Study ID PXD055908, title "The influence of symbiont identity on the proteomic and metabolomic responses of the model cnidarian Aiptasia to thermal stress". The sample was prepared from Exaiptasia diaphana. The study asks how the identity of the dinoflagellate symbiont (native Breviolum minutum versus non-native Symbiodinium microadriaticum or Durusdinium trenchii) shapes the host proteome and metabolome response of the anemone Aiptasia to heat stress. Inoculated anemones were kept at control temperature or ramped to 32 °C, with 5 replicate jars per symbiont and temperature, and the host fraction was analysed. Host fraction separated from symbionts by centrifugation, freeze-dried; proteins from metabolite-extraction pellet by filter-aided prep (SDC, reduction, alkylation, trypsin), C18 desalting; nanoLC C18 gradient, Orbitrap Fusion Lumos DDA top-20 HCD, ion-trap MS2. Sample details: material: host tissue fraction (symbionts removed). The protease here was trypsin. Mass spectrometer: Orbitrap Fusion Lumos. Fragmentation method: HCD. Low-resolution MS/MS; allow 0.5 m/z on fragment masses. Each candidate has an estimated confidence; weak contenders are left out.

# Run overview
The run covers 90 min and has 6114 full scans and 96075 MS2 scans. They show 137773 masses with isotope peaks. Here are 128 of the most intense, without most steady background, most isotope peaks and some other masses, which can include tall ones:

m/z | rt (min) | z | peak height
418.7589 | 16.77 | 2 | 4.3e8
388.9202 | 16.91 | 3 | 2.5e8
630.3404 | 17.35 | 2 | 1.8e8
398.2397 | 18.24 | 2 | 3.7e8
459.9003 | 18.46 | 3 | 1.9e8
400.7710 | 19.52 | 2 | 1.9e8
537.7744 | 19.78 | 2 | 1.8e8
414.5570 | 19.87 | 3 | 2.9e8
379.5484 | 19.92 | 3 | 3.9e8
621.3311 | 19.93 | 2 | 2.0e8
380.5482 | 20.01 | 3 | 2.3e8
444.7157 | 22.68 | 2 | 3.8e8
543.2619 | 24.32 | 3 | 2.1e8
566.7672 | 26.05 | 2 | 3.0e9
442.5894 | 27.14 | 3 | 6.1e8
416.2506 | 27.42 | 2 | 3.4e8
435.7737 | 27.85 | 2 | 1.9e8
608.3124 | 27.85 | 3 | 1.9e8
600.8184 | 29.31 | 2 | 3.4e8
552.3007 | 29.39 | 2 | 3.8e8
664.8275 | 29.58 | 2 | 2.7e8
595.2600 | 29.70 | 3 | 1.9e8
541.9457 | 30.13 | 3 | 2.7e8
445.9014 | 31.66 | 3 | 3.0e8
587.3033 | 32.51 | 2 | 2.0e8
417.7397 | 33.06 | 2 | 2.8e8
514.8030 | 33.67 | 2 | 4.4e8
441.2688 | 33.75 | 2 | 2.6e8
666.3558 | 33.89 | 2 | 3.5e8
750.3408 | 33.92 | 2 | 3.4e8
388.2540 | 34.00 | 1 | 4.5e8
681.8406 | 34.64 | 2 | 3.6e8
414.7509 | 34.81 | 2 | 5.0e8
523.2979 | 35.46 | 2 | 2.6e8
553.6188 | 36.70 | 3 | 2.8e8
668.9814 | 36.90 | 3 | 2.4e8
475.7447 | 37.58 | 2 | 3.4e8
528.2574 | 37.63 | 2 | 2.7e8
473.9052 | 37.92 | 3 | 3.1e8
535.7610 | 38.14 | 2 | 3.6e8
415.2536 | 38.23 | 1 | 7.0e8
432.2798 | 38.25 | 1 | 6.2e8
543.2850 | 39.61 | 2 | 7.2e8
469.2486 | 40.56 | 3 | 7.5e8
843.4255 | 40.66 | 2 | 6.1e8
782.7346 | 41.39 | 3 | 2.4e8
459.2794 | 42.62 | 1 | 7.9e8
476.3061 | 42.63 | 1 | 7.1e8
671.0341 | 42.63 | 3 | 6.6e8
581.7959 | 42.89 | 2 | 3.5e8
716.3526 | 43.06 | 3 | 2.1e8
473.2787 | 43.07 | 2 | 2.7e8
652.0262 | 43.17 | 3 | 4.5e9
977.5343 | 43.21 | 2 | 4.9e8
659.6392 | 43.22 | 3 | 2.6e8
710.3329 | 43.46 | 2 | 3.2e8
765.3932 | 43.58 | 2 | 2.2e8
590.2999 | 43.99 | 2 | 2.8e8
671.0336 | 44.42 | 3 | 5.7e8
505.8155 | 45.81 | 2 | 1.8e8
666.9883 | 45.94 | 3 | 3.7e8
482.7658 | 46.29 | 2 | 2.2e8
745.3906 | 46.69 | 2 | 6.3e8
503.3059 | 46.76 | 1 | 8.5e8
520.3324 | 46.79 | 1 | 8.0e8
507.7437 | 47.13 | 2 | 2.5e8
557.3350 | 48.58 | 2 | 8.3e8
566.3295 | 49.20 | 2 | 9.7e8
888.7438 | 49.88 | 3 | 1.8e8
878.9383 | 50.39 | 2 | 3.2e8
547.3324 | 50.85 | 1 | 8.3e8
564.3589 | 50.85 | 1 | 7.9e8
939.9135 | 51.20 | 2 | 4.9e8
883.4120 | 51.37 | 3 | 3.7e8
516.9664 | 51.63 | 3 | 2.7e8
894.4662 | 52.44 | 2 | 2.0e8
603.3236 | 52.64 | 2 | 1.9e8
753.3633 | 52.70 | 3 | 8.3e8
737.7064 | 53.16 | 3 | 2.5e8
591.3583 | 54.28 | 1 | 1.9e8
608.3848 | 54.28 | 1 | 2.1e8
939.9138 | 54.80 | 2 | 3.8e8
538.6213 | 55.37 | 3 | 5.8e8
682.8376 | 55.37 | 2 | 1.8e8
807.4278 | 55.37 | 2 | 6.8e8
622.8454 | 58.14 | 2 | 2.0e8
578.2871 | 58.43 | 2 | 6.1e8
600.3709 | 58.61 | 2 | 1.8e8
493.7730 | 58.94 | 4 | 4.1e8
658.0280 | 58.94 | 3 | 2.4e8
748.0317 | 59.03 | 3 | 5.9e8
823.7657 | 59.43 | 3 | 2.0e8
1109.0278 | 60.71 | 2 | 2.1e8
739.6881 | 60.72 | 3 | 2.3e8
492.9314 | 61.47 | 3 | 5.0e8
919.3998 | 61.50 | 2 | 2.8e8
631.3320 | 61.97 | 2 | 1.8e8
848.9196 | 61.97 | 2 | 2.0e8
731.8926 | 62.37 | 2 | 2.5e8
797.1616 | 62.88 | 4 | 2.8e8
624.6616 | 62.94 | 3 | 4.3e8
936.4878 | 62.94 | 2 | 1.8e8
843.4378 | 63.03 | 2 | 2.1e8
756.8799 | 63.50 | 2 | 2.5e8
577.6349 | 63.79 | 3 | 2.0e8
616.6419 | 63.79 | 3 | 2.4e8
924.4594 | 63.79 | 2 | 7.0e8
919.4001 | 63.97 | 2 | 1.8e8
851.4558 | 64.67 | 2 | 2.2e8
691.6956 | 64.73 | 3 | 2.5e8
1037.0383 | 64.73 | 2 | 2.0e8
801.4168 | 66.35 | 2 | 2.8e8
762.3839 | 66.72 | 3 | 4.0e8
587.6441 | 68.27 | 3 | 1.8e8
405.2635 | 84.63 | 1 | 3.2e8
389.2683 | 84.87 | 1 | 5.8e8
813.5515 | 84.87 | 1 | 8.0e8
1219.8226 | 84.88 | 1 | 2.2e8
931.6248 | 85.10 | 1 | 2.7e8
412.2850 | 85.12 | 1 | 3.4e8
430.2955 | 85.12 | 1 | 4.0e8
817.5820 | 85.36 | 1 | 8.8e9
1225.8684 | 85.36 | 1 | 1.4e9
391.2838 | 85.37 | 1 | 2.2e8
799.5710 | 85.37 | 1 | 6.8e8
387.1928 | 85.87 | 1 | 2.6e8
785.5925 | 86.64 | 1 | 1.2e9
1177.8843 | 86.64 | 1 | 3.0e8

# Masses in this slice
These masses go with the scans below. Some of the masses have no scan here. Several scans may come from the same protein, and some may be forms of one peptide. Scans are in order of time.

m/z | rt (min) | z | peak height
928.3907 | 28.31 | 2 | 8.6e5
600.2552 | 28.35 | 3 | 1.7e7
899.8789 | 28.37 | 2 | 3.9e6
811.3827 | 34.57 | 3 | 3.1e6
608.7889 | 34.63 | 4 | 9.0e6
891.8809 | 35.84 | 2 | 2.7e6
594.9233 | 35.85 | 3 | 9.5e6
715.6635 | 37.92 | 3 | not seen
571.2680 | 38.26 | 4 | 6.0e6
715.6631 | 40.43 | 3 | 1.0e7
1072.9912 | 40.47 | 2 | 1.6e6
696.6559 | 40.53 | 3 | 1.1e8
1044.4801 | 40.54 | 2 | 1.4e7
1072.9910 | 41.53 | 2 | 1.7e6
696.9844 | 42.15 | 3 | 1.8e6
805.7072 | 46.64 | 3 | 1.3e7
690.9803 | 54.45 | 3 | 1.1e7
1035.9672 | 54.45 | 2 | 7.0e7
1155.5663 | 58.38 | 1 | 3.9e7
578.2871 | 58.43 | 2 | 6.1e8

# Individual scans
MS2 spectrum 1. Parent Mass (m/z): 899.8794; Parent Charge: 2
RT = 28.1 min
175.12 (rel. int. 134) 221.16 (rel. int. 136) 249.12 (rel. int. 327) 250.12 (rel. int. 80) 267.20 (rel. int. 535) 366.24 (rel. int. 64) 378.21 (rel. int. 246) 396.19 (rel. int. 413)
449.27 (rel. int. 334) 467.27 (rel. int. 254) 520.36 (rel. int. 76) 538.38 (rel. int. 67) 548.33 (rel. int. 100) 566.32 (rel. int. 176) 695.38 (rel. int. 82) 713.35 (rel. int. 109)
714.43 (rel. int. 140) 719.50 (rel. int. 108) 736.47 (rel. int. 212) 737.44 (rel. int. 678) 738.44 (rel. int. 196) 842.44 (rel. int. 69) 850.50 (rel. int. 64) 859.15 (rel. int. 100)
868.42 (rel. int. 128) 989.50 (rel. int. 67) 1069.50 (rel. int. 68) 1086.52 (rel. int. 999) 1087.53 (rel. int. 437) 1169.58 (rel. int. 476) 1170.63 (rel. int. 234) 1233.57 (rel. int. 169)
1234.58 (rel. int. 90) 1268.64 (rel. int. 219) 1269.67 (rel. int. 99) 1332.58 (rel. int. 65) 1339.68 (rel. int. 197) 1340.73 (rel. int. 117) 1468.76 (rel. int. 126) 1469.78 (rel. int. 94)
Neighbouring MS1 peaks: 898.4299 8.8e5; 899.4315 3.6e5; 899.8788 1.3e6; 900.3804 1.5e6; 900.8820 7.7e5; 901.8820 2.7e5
Ions assigned: 1086.52 = y8; 267.20 = b2; 1087.53 = y8 iso1; 396.19 = b3; 449.27 = b4-18; 249.12 = b2-18; 467.27 = b4 or y3; 378.21 = b3-18; 566.32 = b5; 1233.57 = y9; 714.43 = y5; 175.12 = y1; 713.35 = b6; 548.33 = b5-18; 1234.58 = y9 iso1; 695.38 = b6-18; 842.44 = y6; 1069.50 = y8-17; 989.50 = y7; 538.38 = a5
Proposed sequence: EHEAVM(ox)PFQC(cam)SYER (firm)
From: ZP domain-containing protein (A0A913XQT1)

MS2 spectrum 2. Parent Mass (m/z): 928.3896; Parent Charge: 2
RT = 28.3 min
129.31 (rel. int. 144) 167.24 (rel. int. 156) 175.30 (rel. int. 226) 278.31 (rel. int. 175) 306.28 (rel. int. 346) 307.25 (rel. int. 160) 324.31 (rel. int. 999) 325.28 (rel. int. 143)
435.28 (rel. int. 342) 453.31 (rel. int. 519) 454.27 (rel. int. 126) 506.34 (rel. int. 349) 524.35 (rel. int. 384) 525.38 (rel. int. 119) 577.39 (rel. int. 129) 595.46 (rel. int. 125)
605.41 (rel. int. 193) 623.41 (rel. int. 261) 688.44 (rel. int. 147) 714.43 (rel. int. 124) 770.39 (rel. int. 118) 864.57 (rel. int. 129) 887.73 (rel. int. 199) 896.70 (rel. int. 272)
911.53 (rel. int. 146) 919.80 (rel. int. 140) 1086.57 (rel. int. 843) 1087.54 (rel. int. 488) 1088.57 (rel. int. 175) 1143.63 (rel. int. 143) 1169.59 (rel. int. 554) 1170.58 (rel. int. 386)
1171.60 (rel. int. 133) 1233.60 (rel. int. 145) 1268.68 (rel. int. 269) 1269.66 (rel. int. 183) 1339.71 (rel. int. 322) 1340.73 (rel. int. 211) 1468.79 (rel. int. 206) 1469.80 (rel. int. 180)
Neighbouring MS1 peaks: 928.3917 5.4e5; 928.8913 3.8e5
Ions assigned: 324.31 = b2; 1086.57 = y8; 453.31 = b3; 1087.54 = y8 iso1; 524.35 = b4; 506.34 = b4-18; 306.28 = b2-18; 435.28 = b3-18; 623.41 = b5; 175.30 = y1; 605.41 = b5-18; 1233.60 = y9; 919.80 = parent-18(2+); 454.27 = b3 iso1; 595.46 = a5; 714.43 = y5; 525.38 = b4 iso1; 770.39 = b6
Proposed sequence: (cam)-EHEAVM(ox)PFQC(cam)SYER (speculative) / EH(cam)EAVM(ox)PFQC(cam)SYER (speculative)
Positional isomers that this scan does not fully resolve.
From: ZP domain-containing protein (A0A913XQT1), if the peptide is right

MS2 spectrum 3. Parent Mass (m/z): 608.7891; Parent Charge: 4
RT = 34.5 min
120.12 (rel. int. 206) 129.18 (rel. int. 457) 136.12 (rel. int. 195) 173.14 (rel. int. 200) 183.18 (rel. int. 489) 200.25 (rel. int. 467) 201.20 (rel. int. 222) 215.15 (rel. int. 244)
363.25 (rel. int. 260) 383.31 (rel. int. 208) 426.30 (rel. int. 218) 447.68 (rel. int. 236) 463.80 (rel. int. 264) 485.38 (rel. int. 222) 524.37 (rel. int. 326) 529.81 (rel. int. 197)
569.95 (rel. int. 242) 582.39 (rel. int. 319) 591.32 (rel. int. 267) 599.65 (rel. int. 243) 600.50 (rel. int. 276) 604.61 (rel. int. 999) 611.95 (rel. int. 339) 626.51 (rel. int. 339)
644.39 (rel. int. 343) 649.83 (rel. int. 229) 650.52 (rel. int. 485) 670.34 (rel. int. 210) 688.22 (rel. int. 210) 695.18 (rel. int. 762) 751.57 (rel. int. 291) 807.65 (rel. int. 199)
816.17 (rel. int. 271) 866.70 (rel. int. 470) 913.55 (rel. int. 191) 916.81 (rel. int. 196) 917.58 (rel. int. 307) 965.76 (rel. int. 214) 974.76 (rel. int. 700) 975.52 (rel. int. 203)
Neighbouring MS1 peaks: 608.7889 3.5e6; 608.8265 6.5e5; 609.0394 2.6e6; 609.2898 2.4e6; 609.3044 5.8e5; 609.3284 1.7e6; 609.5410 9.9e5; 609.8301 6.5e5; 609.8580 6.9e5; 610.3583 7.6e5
Ions assigned: 604.61 = parent-18(4+); 695.18 = y11(2+); 974.76 = y16(2+); 866.70 = y14(2+); 200.25 = a2; 611.95 = y15(3+); 626.51 = y10(2+); 582.39 = b11-18(2+) or b6-18; 751.57 = y12(2+); 600.50 = b6; 816.17 = y13(2+); 591.32 = b11(2+); 463.80 = y11(3+); 363.25 = y3; 569.95 = y9(2+); 447.68 = y7(2+); 485.38 = b5; 383.31 = y6(2+); 916.81 = y15(2+); 913.55 = b9-18
Proposed sequence: QVGSLDTTELHLEDENC(cam)KSTR (firm)
From: ZP domain-containing protein (A0A913XQT1)

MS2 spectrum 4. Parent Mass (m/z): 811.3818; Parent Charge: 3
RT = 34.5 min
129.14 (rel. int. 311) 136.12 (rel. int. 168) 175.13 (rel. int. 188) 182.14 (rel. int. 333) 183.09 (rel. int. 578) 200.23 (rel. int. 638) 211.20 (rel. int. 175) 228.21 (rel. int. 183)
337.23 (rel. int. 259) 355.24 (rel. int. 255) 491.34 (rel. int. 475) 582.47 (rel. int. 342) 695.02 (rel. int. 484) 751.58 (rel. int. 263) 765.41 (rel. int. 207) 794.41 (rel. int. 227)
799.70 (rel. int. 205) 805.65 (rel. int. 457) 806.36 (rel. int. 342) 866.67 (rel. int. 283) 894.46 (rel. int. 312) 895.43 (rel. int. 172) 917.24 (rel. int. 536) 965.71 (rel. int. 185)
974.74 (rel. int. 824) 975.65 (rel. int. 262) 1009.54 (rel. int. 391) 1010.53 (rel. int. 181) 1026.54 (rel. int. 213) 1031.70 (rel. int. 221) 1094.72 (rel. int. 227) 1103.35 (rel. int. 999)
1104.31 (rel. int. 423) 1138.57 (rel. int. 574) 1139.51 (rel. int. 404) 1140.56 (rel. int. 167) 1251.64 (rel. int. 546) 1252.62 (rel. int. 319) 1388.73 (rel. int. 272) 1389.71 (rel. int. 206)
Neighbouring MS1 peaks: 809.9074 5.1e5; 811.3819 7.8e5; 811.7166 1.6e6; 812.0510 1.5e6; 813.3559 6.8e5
The same neutral mass as scan 3, at another charge and at about the same time. Recurring here: scan 3's y11(2+), y12(2+), y14(2+), y15(2+) and y16(2+).
Ions assigned: 1103.35 = y19(2+); 974.74 = y16(2+); 200.23 = a2; 1138.57 = y9; 1251.64 = y10; 917.24 = y15(2+); 695.02 = y11(2+); 491.34 = y4; 805.65 = parent-18(3+); 1139.51 = y9 iso1; 1009.54 = y8; 182.14 = y3(2+); 1252.62 = y10 iso1; 894.46 = y7; 866.67 = y14(2+); 1388.73 = y11; 751.58 = y12(2+); 355.24 = b4-17; 1026.54 = b10-18 or b18-18(2+); 765.41 = y6; 1389.71 = y11 iso1; 175.13 = y1; 965.71 = y16-18(2+); 228.21 = b2; 1010.53 = y8 iso1; 211.20 = b2-17; 895.43 = y7 iso1
Proposed sequence: QVGSLDTTELHLEDENC(cam)KSTR (firm)
From: ZP domain-containing protein (A0A913XQT1)

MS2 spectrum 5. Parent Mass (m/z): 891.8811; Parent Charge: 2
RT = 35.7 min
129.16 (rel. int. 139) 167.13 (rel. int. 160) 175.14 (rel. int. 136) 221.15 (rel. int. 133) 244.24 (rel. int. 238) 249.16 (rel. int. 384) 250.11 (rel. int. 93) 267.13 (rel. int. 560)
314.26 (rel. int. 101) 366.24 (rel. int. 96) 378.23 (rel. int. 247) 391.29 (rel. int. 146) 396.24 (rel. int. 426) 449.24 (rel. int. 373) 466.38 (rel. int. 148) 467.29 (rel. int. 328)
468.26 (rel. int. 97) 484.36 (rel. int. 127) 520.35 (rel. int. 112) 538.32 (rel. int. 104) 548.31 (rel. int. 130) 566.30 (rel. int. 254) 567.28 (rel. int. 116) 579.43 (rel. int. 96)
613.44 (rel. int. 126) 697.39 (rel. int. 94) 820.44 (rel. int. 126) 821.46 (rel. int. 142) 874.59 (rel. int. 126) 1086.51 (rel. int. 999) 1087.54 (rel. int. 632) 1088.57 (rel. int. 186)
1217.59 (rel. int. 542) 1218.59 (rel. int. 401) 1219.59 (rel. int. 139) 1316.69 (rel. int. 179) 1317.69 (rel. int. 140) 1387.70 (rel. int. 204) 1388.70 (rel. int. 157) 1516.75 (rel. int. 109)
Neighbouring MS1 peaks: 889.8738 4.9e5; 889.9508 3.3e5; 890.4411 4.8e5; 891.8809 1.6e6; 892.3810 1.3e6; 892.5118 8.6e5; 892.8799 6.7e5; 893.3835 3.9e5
Compared with scan 1, this peptide measures about 16.00 Da lighter. Shared peaks include that scan's b2, b3, b5, y1 and y8. Shifted by that mass: scan 1's b6 to 697.39, y9 to 1217.59.
Ions assigned: 1086.51 = y8; 1087.54 = y8 iso1; 267.13 = b2; 1217.59 = y9; 396.24 = b3; 1218.59 = y9 iso1; 249.16 = b2-18; 449.24 = b4-18; 467.29 = y3 or b4; 566.30 = b5; 378.23 = b3-18; 1387.70 = y11; 1316.69 = y10; 1388.70 = y11 iso1; 1317.69 = y10 iso1; 175.14 = y1; 548.31 = b5-18; 567.28 = b5 iso1; 1516.75 = y12; 538.32 = a5; 697.39 = b6
Proposed sequence: EHEAVMPFQC(cam)SYER (firm)
From: ZP domain-containing protein (A0A913XQT1)

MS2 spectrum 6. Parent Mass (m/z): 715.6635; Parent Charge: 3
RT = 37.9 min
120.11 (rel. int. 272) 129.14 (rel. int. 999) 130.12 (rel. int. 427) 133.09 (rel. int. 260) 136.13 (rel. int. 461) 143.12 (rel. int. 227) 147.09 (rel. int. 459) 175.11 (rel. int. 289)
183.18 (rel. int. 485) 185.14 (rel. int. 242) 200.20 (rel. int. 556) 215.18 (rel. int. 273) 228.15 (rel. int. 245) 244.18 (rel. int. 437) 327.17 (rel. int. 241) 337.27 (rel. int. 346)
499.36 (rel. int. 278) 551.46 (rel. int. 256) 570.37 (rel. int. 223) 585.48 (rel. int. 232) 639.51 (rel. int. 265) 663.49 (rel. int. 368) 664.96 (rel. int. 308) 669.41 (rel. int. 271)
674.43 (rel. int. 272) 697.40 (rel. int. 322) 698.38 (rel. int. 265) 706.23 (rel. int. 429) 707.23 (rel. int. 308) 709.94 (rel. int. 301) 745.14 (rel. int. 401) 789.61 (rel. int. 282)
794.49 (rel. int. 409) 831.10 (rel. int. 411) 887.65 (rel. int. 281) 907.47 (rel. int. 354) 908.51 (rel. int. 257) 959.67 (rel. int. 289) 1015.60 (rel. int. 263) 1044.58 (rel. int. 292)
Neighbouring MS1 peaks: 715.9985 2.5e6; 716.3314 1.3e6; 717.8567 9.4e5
Ions assigned: 129.14 = y1-18; 200.20 = a2; 147.09 = y1; 831.10 = y13(2+); 794.49 = y6; 745.14 = y12(2+); 907.47 = y7; 709.94 = parent-18(3+); 1044.58 = y8; 959.67 = y16(2+); 789.61 = b14-18(2+); 887.65 = y14(2+); 639.51 = b6-18; 908.51 = y7 iso1; 551.46 = b10(2+); 228.15 = b2; 143.12 = b3(2+); 570.37 = y9-18(2+)
Proposed sequence: QVGSLD(cam)TTELHLEDENC(cam)K (speculative) / QVGSLDTTELH(cam)LEDENC(cam)K (speculative) / (cam)-QVGSLDTTELHLEDENC(cam)K (speculative) / QVGSLDTTE(cam)LHLEDENC(cam)K (speculative)
Positional isomers that this scan does not fully resolve.
From: ZP domain-containing protein (A0A913XQT1), if the peptide is right

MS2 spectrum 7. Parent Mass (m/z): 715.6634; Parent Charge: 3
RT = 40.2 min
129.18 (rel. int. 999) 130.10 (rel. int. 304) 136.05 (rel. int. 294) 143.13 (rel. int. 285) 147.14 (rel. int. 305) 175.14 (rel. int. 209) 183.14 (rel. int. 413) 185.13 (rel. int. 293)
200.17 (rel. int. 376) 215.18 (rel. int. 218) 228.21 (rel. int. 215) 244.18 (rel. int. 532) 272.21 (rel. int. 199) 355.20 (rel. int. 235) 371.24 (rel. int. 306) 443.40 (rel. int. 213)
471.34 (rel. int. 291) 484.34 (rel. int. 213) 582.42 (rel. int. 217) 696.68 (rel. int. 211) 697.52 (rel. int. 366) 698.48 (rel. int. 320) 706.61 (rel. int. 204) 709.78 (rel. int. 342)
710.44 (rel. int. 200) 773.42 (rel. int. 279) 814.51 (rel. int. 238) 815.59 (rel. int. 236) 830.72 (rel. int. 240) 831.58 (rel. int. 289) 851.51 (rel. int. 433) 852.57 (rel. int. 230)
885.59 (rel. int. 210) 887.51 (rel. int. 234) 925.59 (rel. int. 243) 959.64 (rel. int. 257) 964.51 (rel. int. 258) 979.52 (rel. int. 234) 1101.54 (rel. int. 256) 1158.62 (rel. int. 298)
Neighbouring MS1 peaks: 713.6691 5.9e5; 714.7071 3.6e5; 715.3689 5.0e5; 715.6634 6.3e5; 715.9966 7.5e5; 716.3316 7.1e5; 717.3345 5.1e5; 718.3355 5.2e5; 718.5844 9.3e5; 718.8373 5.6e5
Ions assigned: 129.18 = y1-18; 851.51 = y6; 200.17 = a2; 709.78 = parent-18(3+); 147.14 = y1; 143.13 = b3(2+); 773.42 = y12(2+); 964.51 = y7; 959.64 = y16(2+); 1101.54 = y8; 355.20 = b4-17; 887.51 = y14(2+); 852.57 = y6 iso1; 582.42 = b6-18 or b11-18(2+); 228.21 = b2
Proposed sequence: QVGSLDTTELHLE(cam)DENC(cam)K (speculative) / QVGSLDTTELHLEDE(cam)NC(cam)K (speculative) / QVGSLDTTELHLED(cam)ENC(cam)K (speculative)
Positional isomers that this scan does not fully resolve.
From: ZP domain-containing protein (A0A913XQT1), if the peptide is right

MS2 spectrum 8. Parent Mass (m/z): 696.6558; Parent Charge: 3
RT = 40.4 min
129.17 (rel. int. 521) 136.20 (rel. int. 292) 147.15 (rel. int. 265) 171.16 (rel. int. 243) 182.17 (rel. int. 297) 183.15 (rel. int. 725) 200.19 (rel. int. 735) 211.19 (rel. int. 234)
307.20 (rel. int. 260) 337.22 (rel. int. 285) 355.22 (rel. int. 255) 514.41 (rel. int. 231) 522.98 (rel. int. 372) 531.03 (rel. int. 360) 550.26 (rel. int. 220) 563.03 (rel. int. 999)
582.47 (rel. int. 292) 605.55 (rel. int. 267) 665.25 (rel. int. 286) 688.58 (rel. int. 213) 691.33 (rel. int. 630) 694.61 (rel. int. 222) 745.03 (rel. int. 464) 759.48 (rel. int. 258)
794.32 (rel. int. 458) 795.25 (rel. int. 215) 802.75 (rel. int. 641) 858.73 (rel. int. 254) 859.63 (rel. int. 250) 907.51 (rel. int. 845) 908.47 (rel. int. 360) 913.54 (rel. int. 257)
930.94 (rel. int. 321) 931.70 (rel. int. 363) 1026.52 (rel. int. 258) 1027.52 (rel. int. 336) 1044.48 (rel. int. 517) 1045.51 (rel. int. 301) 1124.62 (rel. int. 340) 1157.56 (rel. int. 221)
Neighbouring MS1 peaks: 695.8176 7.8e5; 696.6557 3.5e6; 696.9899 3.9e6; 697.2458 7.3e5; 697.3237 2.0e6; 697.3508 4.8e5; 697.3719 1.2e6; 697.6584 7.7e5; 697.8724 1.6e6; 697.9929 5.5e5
Against scan 4, this peptide measures about 344.18 Da lighter. Moved by the same mass: scan 4's y4 to 147.15 (y1 here), y7 to 550.26 (y4 here), y8 to 665.25 (y5 here), y9 to 794.32 (y6 here), y10 to 907.51 (y7 here).
Ions assigned: 907.51 = y7; 200.19 = a2; 802.75 = y13(2+); 129.17 = y1-18; 1044.48 = y8; 745.03 = y12(2+); 794.32 = y6; 522.98 = b10(2+); 908.47 = y7 iso1; 930.94 = y16(2+); 1045.51 = y8 iso1; 582.47 = b11-18(2+) or b6-18; 665.25 = y5; 147.15 = y1; 307.20 = y2; 1026.52 = y8-18 or b10-18; 913.54 = b9-18; 355.22 = b4-17; 858.73 = y14(2+); 211.19 = b2-17 or y3(2+); 694.61 = y11(2+); 1157.56 = y9; 550.26 = y4; 795.25 = y6 iso1
Proposed sequence: QVGSLDTTELHLEDENC(cam)K (firm)
From: ZP domain-containing protein (A0A913XQT1)

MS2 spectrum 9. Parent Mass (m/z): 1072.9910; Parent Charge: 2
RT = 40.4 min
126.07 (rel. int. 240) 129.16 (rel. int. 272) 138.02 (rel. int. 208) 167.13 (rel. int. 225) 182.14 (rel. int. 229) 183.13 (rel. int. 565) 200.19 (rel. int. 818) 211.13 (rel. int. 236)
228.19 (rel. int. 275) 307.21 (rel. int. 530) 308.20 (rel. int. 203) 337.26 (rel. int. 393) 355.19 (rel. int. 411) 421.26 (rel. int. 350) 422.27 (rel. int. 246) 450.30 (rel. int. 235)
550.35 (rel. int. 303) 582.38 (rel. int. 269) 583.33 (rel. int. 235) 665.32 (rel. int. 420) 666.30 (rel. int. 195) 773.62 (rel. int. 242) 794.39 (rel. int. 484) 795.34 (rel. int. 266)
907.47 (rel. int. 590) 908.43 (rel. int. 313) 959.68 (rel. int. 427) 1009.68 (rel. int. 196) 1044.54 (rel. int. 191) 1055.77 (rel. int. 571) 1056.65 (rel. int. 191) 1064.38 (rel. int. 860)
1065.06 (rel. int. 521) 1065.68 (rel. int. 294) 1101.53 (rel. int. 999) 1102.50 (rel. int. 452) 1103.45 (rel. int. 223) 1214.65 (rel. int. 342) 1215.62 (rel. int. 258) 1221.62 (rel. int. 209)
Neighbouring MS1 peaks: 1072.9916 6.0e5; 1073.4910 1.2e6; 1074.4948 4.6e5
Against scan 8, this peptide measures about 57.02 Da heavier. Recurring here: that scan's y2, y4, y5, y6 and y7. Shifted by that mass, divided by the ion's charge: that scan's y8 to 1101.53, y9 to 1214.65, y12(2+) to 773.62, y16(2+) to 959.68.
Ions assigned: 1101.53 = y8; 1064.38 = parent-18(2+); 200.19 = a2; 907.47 = y7; 307.21 = y2; 794.39 = y6; 1102.50 = y8 iso1; 959.68 = y16(2+); 665.32 = y5; 355.19 = b4-17; 421.26 = y3; 1214.65 = y9; 908.43 = y7 iso1; 550.35 = y4; 228.19 = b2; 129.16 = y1-18; 582.38 = b6-18; 795.34 = y6 iso1; 1215.62 = y9 iso1; 773.62 = y12(2+); 211.13 = b2-17; 1221.62 = b11-17; 666.30 = y5 iso1; 1044.54 = b10
Proposed sequence: QVGSLDTTELH(cam)LEDENC(cam)K (fair)
From: ZP domain-containing protein (A0A913XQT1), if the peptide is right

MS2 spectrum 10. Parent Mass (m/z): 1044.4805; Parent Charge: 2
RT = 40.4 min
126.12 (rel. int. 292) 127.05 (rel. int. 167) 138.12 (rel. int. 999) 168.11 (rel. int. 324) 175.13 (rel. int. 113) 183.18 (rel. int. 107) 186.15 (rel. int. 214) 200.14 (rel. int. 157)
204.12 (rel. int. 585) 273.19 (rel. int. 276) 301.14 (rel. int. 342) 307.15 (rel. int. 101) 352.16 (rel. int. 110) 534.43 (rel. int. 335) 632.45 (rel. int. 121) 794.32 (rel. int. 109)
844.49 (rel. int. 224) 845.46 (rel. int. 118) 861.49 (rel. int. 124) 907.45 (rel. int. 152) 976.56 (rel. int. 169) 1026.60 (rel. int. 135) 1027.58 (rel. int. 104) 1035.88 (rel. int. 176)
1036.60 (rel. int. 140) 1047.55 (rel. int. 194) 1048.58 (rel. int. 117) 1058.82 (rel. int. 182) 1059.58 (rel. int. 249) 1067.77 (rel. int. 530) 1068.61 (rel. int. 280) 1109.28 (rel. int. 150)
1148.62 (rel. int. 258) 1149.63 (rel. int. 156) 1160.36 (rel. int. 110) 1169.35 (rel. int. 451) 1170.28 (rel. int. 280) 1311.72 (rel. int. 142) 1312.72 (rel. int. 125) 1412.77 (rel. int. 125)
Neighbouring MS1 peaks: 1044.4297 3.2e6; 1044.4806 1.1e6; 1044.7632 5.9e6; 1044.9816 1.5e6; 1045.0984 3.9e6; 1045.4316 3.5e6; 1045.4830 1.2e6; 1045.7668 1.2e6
The same neutral mass as scan 8, in a different charge state and at about the same time. Recurring here: that scan's y2, y6 and y7.
Ions assigned: 200.14 = a2; 907.45 = y7; 1026.60 = b10-18; 794.32 = y6; 1027.58 = b10-18 iso1; 307.15 = y2
Proposed sequence: QVGSLDTTELHLEDENC(cam)K (tentative)
From: ZP domain-containing protein (A0A913XQT1), if the peptide is right

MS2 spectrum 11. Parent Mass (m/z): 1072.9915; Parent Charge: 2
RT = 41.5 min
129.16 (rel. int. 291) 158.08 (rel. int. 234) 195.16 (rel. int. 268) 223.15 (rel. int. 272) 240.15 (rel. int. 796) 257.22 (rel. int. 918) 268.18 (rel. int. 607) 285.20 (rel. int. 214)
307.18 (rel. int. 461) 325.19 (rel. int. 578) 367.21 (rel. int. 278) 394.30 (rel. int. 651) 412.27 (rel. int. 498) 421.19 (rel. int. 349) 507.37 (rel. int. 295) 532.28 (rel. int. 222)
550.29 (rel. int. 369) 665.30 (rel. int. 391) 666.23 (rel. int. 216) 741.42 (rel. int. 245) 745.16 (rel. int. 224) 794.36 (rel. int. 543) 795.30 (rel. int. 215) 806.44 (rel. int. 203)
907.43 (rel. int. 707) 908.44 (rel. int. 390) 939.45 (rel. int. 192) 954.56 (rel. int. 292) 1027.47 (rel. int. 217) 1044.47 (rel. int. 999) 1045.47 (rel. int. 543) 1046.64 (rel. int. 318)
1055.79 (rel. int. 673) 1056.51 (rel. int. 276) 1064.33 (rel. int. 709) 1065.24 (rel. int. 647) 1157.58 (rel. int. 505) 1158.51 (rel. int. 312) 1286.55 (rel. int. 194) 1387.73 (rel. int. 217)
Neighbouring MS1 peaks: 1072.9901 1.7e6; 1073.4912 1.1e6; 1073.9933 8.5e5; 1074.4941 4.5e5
Ions assigned: no assignments
Proposed sequence: not identified

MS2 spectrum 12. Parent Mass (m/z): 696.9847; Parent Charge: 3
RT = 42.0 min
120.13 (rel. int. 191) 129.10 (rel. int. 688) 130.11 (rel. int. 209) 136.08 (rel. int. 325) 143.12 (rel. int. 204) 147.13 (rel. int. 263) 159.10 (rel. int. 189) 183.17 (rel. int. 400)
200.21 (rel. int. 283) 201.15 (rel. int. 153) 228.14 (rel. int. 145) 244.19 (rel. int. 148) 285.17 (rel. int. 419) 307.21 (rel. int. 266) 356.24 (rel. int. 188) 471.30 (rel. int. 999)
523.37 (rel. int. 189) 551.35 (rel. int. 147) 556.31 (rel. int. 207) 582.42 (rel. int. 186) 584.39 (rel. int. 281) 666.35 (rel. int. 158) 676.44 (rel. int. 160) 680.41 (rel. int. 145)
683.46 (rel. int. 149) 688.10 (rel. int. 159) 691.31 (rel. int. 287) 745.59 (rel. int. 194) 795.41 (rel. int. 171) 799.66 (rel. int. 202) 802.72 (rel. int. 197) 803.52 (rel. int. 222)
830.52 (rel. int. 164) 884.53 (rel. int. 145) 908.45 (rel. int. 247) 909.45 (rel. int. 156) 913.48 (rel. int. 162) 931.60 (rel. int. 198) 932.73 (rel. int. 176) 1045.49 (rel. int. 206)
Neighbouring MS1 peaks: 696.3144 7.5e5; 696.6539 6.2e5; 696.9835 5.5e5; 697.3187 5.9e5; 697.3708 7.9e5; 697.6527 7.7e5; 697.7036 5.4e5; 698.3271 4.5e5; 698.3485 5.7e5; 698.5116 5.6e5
Relative to scan 4, the neutral mass is about 343.19 Da lighter. The peaks in common include scan 4's b2. Shifted by that mass: that scan's y7 to 551.35 (y4 here), y8 to 666.35 (y5 here), y9 to 795.41 (y6 here), y10 to 908.45 (y7 here), y11 to 1045.49 (y8 here).
Ions assigned: 129.10 = y1-18; 285.17 = b3; 691.31 = parent-18(3+); 200.21 = a2; 307.21 = y2; 147.13 = y1; 908.45 = y7; 1045.49 = y8; 931.60 = y16(2+) or b9; 745.59 = y12(2+); 582.42 = b11-18(2+) or b6-18; 795.41 = y6; 913.48 = b9-18; 666.35 = y5; 909.45 = y7 iso1; 683.46 = b7-18; 551.35 = y4; 228.14 = b2
Proposed sequence: QVGSLDTTELHLEDEN(deam)C(cam)K (good)
From: ZP domain-containing protein (A0A913XQT1)

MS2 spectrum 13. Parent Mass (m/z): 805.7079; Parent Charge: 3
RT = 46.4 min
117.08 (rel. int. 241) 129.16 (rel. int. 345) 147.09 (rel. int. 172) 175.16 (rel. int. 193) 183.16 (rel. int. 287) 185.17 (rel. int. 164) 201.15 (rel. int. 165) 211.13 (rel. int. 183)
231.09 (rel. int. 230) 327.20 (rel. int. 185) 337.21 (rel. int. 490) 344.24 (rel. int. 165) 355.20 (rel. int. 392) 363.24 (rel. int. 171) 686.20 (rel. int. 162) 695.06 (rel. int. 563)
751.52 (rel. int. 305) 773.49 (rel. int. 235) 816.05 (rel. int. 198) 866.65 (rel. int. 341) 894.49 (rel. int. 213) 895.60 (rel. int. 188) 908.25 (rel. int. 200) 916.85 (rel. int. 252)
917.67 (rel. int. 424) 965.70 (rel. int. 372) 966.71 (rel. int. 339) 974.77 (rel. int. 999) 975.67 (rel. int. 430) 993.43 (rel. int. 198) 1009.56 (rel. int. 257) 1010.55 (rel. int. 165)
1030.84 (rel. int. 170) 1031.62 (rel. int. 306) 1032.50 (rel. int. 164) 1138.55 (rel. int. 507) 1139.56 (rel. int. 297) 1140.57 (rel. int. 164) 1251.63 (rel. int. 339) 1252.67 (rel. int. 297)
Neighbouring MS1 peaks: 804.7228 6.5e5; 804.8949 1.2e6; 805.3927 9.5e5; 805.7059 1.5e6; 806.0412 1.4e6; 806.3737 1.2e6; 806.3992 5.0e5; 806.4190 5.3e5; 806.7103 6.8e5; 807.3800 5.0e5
Relative to scan 4, the neutral mass is about 17.02 Da lighter. Recurring here: scan 4's y7, y9, y10, y11(2+), y12(2+), y14(2+), y15(2+) and y16(2+). Moved by the same mass: scan 4's b2 to 211.13.
Ions assigned: 974.77 = y16(2+); 695.06 = y11(2+); 1138.55 = y9; 337.21 = b4-18; 355.20 = b4; 866.65 = y14(2+); 1251.63 = y10; 751.52 = y12(2+); 1139.56 = y9 iso1; 1252.67 = y10 iso1; 183.16 = a2; 1009.56 = y8 or b10-18; 916.85 = y15(2+); 894.49 = y7; 816.05 = y13(2+); 175.16 = y1; 327.20 = a4; 211.13 = b2; 363.24 = y3; 1030.84 = y17(2+)
Proposed sequence: (pyro)-QVGSLDTTELHLEDENC(cam)KSTR (firm)
From: ZP domain-containing protein (A0A913XQT1)

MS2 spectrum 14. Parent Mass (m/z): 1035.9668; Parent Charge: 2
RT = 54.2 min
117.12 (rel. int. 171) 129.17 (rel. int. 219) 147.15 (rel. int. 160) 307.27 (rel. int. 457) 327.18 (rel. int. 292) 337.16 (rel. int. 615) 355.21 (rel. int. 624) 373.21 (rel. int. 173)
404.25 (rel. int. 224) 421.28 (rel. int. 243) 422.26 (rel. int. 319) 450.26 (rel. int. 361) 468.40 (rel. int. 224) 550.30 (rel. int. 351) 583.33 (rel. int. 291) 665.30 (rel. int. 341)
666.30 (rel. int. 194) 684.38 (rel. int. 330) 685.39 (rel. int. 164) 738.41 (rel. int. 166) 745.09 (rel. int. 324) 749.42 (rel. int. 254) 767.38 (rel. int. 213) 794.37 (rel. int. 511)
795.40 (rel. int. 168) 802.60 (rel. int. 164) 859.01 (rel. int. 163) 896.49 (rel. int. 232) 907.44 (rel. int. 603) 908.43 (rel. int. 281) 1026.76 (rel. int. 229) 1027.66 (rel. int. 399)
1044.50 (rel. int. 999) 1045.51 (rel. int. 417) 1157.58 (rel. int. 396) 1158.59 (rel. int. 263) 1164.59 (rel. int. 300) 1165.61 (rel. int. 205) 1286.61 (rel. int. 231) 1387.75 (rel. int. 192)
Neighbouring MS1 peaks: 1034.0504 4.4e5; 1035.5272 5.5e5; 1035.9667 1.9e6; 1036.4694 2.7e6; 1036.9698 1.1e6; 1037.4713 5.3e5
Against scan 8, the neutral mass is about 17.03 Da lighter. Shared peaks include that scan's y5, y6, y7, y8, y9, y12(2+), y13(2+) and y14(2+).
Ions assigned: 1044.50 = y8; 355.21 = b4; 337.16 = b4-18; 907.44 = y7; 794.37 = y6; 307.27 = y2; 1045.51 = y8 iso1; 1157.58 = y9; 450.26 = b5-18; 550.30 = y4; 665.30 = y5; 684.38 = b7; 745.09 = y12(2+); 1164.59 = b11; 327.18 = a4; 583.33 = b6; 908.43 = y7 iso1; 1158.59 = y9 iso1; 421.28 = y3; 896.49 = b9-18; 1286.61 = y10; 404.25 = y3-17; 468.40 = b5; 129.17 = y1-18; 767.38 = b8-18; 1165.61 = b11 iso1; 1387.75 = y11; 795.40 = y6 iso1; 802.60 = y13(2+); 685.39 = b7 iso1; 859.01 = y14(2+); 147.15 = y1
Proposed sequence: (pyro)-QVGSLDTTELHLEDENC(cam)K (firm)
From: ZP domain-containing protein (A0A913XQT1)

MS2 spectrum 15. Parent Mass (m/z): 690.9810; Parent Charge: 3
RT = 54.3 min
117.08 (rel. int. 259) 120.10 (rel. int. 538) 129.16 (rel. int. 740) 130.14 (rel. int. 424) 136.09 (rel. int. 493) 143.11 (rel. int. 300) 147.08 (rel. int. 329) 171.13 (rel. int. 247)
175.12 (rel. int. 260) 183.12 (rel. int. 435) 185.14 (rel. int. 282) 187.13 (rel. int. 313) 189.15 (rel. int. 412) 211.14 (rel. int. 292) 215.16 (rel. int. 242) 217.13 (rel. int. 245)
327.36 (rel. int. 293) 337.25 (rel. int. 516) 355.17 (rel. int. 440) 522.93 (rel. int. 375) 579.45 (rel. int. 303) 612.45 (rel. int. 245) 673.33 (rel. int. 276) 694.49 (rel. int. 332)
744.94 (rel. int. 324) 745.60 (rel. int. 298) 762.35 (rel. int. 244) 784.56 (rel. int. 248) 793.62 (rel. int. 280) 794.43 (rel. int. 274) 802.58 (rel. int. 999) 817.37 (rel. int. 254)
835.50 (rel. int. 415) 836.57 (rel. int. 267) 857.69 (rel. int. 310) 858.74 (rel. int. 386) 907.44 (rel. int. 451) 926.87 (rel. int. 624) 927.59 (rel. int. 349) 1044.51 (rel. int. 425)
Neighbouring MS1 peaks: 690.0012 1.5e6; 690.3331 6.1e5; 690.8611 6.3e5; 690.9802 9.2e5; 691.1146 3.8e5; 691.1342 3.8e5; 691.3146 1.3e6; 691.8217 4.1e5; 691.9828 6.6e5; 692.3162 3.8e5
Same neutral mass as scan 14, at another charge and at about the same time. The peaks in common include scan 14's b4, y1, y7, y8, y12(2+), y13(2+) and y14(2+).
Ions assigned: 802.58 = y13(2+); 129.16 = y1-18; 907.44 = y7; 355.17 = b4; 183.12 = a2; 1044.51 = y8; 858.74 = y14(2+); 522.93 = y8(2+); 694.49 = y11(2+); 147.08 = y1; 744.94 = y12(2+); 579.45 = y9(2+); 211.14 = b2; 793.62 = y13-18(2+); 817.37 = b15-17(2+) or b15-18(2+)
Proposed sequence: (pyro)-QVGSLDTTELHLEDENC(cam)K (firm)
From: ZP domain-containing protein (A0A913XQT1)

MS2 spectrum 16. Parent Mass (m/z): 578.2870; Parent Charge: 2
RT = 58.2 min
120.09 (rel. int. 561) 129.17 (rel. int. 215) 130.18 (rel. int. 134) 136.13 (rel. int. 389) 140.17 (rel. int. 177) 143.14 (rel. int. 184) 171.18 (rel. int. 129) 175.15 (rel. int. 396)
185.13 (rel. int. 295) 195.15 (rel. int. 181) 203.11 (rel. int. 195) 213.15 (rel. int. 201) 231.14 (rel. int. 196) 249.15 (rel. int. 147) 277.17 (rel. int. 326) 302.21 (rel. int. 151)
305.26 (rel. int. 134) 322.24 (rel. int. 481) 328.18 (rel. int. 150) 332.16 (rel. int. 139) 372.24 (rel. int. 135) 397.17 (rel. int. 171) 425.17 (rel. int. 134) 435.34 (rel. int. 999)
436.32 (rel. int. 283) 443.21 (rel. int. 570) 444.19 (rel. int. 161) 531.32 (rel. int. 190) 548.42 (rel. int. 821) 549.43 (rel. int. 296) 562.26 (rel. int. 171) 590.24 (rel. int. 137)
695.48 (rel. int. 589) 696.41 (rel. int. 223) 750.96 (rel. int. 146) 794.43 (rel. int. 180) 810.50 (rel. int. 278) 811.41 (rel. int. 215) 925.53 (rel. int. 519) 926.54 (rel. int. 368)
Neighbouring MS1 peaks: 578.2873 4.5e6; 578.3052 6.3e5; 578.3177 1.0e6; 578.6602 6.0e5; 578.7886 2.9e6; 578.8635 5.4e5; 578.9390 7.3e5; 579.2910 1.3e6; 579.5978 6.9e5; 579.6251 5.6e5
Ions assigned: 435.34 = y3; 548.42 = y4; 695.48 = y5; 443.21 = b4-18; 120.09 = immonium F; 925.53 = y7; 322.24 = y2; 175.15 = y1; 926.54 = y7 iso1; 549.43 = y4 iso1; 436.32 = y3 iso1; 810.50 = y6; 696.41 = y5 iso1; 213.15 = b2-18; 231.14 = b2; 203.11 = a2; 444.19 = b4-18 iso1; 328.18 = b3-18; 590.24 = b5-18; 305.26 = y2-17
Proposed sequence: ETDDFIIFR (firm)
From: ZP domain-containing protein (A0A913XQT1)

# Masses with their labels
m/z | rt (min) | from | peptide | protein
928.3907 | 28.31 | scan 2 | (cam)-EHEAVM(ox)PFQC(cam)SYER (only a guess) | ZP domain-containing protein (A0A913XQT1), if the peptide is right
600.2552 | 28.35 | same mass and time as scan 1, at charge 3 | EHEAVM(ox)PFQC(cam)SYER | ZP domain-containing protein (A0A913XQT1)
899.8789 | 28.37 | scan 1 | EHEAVM(ox)PFQC(cam)SYER | ZP domain-containing protein (A0A913XQT1)
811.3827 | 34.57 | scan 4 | QVGSLDTTELHLEDENC(cam)KSTR | ZP domain-containing protein (A0A913XQT1)
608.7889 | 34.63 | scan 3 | QVGSLDTTELHLEDENC(cam)KSTR | ZP domain-containing protein (A0A913XQT1)
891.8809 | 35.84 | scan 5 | EHEAVMPFQC(cam)SYER | ZP domain-containing protein (A0A913XQT1)
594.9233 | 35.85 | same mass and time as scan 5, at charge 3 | EHEAVMPFQC(cam)SYER | ZP domain-containing protein (A0A913XQT1)
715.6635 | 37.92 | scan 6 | QVGSLD(cam)TTELHLEDENC(cam)K (only a guess) | ZP domain-containing protein (A0A913XQT1), if the peptide is right
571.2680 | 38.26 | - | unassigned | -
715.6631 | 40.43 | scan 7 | QVGSLDTTELHLE(cam)DENC(cam)K (only a guess) | ZP domain-containing protein (A0A913XQT1), if the peptide is right
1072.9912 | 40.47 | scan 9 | QVGSLDTTELH(cam)LEDENC(cam)K (uncertain) | ZP domain-containing protein (A0A913XQT1), if the peptide is right
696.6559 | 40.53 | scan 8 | QVGSLDTTELHLEDENC(cam)K | ZP domain-containing protein (A0A913XQT1)
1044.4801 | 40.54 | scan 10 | QVGSLDTTELHLEDENC(cam)K (uncertain) | ZP domain-containing protein (A0A913XQT1), if the peptide is right
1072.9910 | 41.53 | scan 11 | unassigned | -
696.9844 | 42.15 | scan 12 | QVGSLDTTELHLEDEN(deam)C(cam)K | ZP domain-containing protein (A0A913XQT1)
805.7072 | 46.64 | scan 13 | (pyro)-QVGSLDTTELHLEDENC(cam)KSTR | ZP domain-containing protein (A0A913XQT1)
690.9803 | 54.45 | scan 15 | (pyro)-QVGSLDTTELHLEDENC(cam)K | ZP domain-containing protein (A0A913XQT1)
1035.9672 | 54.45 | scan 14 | (pyro)-QVGSLDTTELHLEDENC(cam)K | ZP domain-containing protein (A0A913XQT1)
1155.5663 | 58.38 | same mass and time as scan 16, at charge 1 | ETDDFIIFR | ZP domain-containing protein (A0A913XQT1)
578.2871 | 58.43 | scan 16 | ETDDFIIFR | ZP domain-containing protein (A0A913XQT1)

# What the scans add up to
- Scans 1, 3, 4, 5, 8, 12, 13, 14, 15 and 16: 4 peptides of ZP domain-containing protein (A0A913XQT1). These scans cover residues 39-68 and 109-122 of its 367 residues. Scans 2, 6, 7, 9 and 10 may belong here too.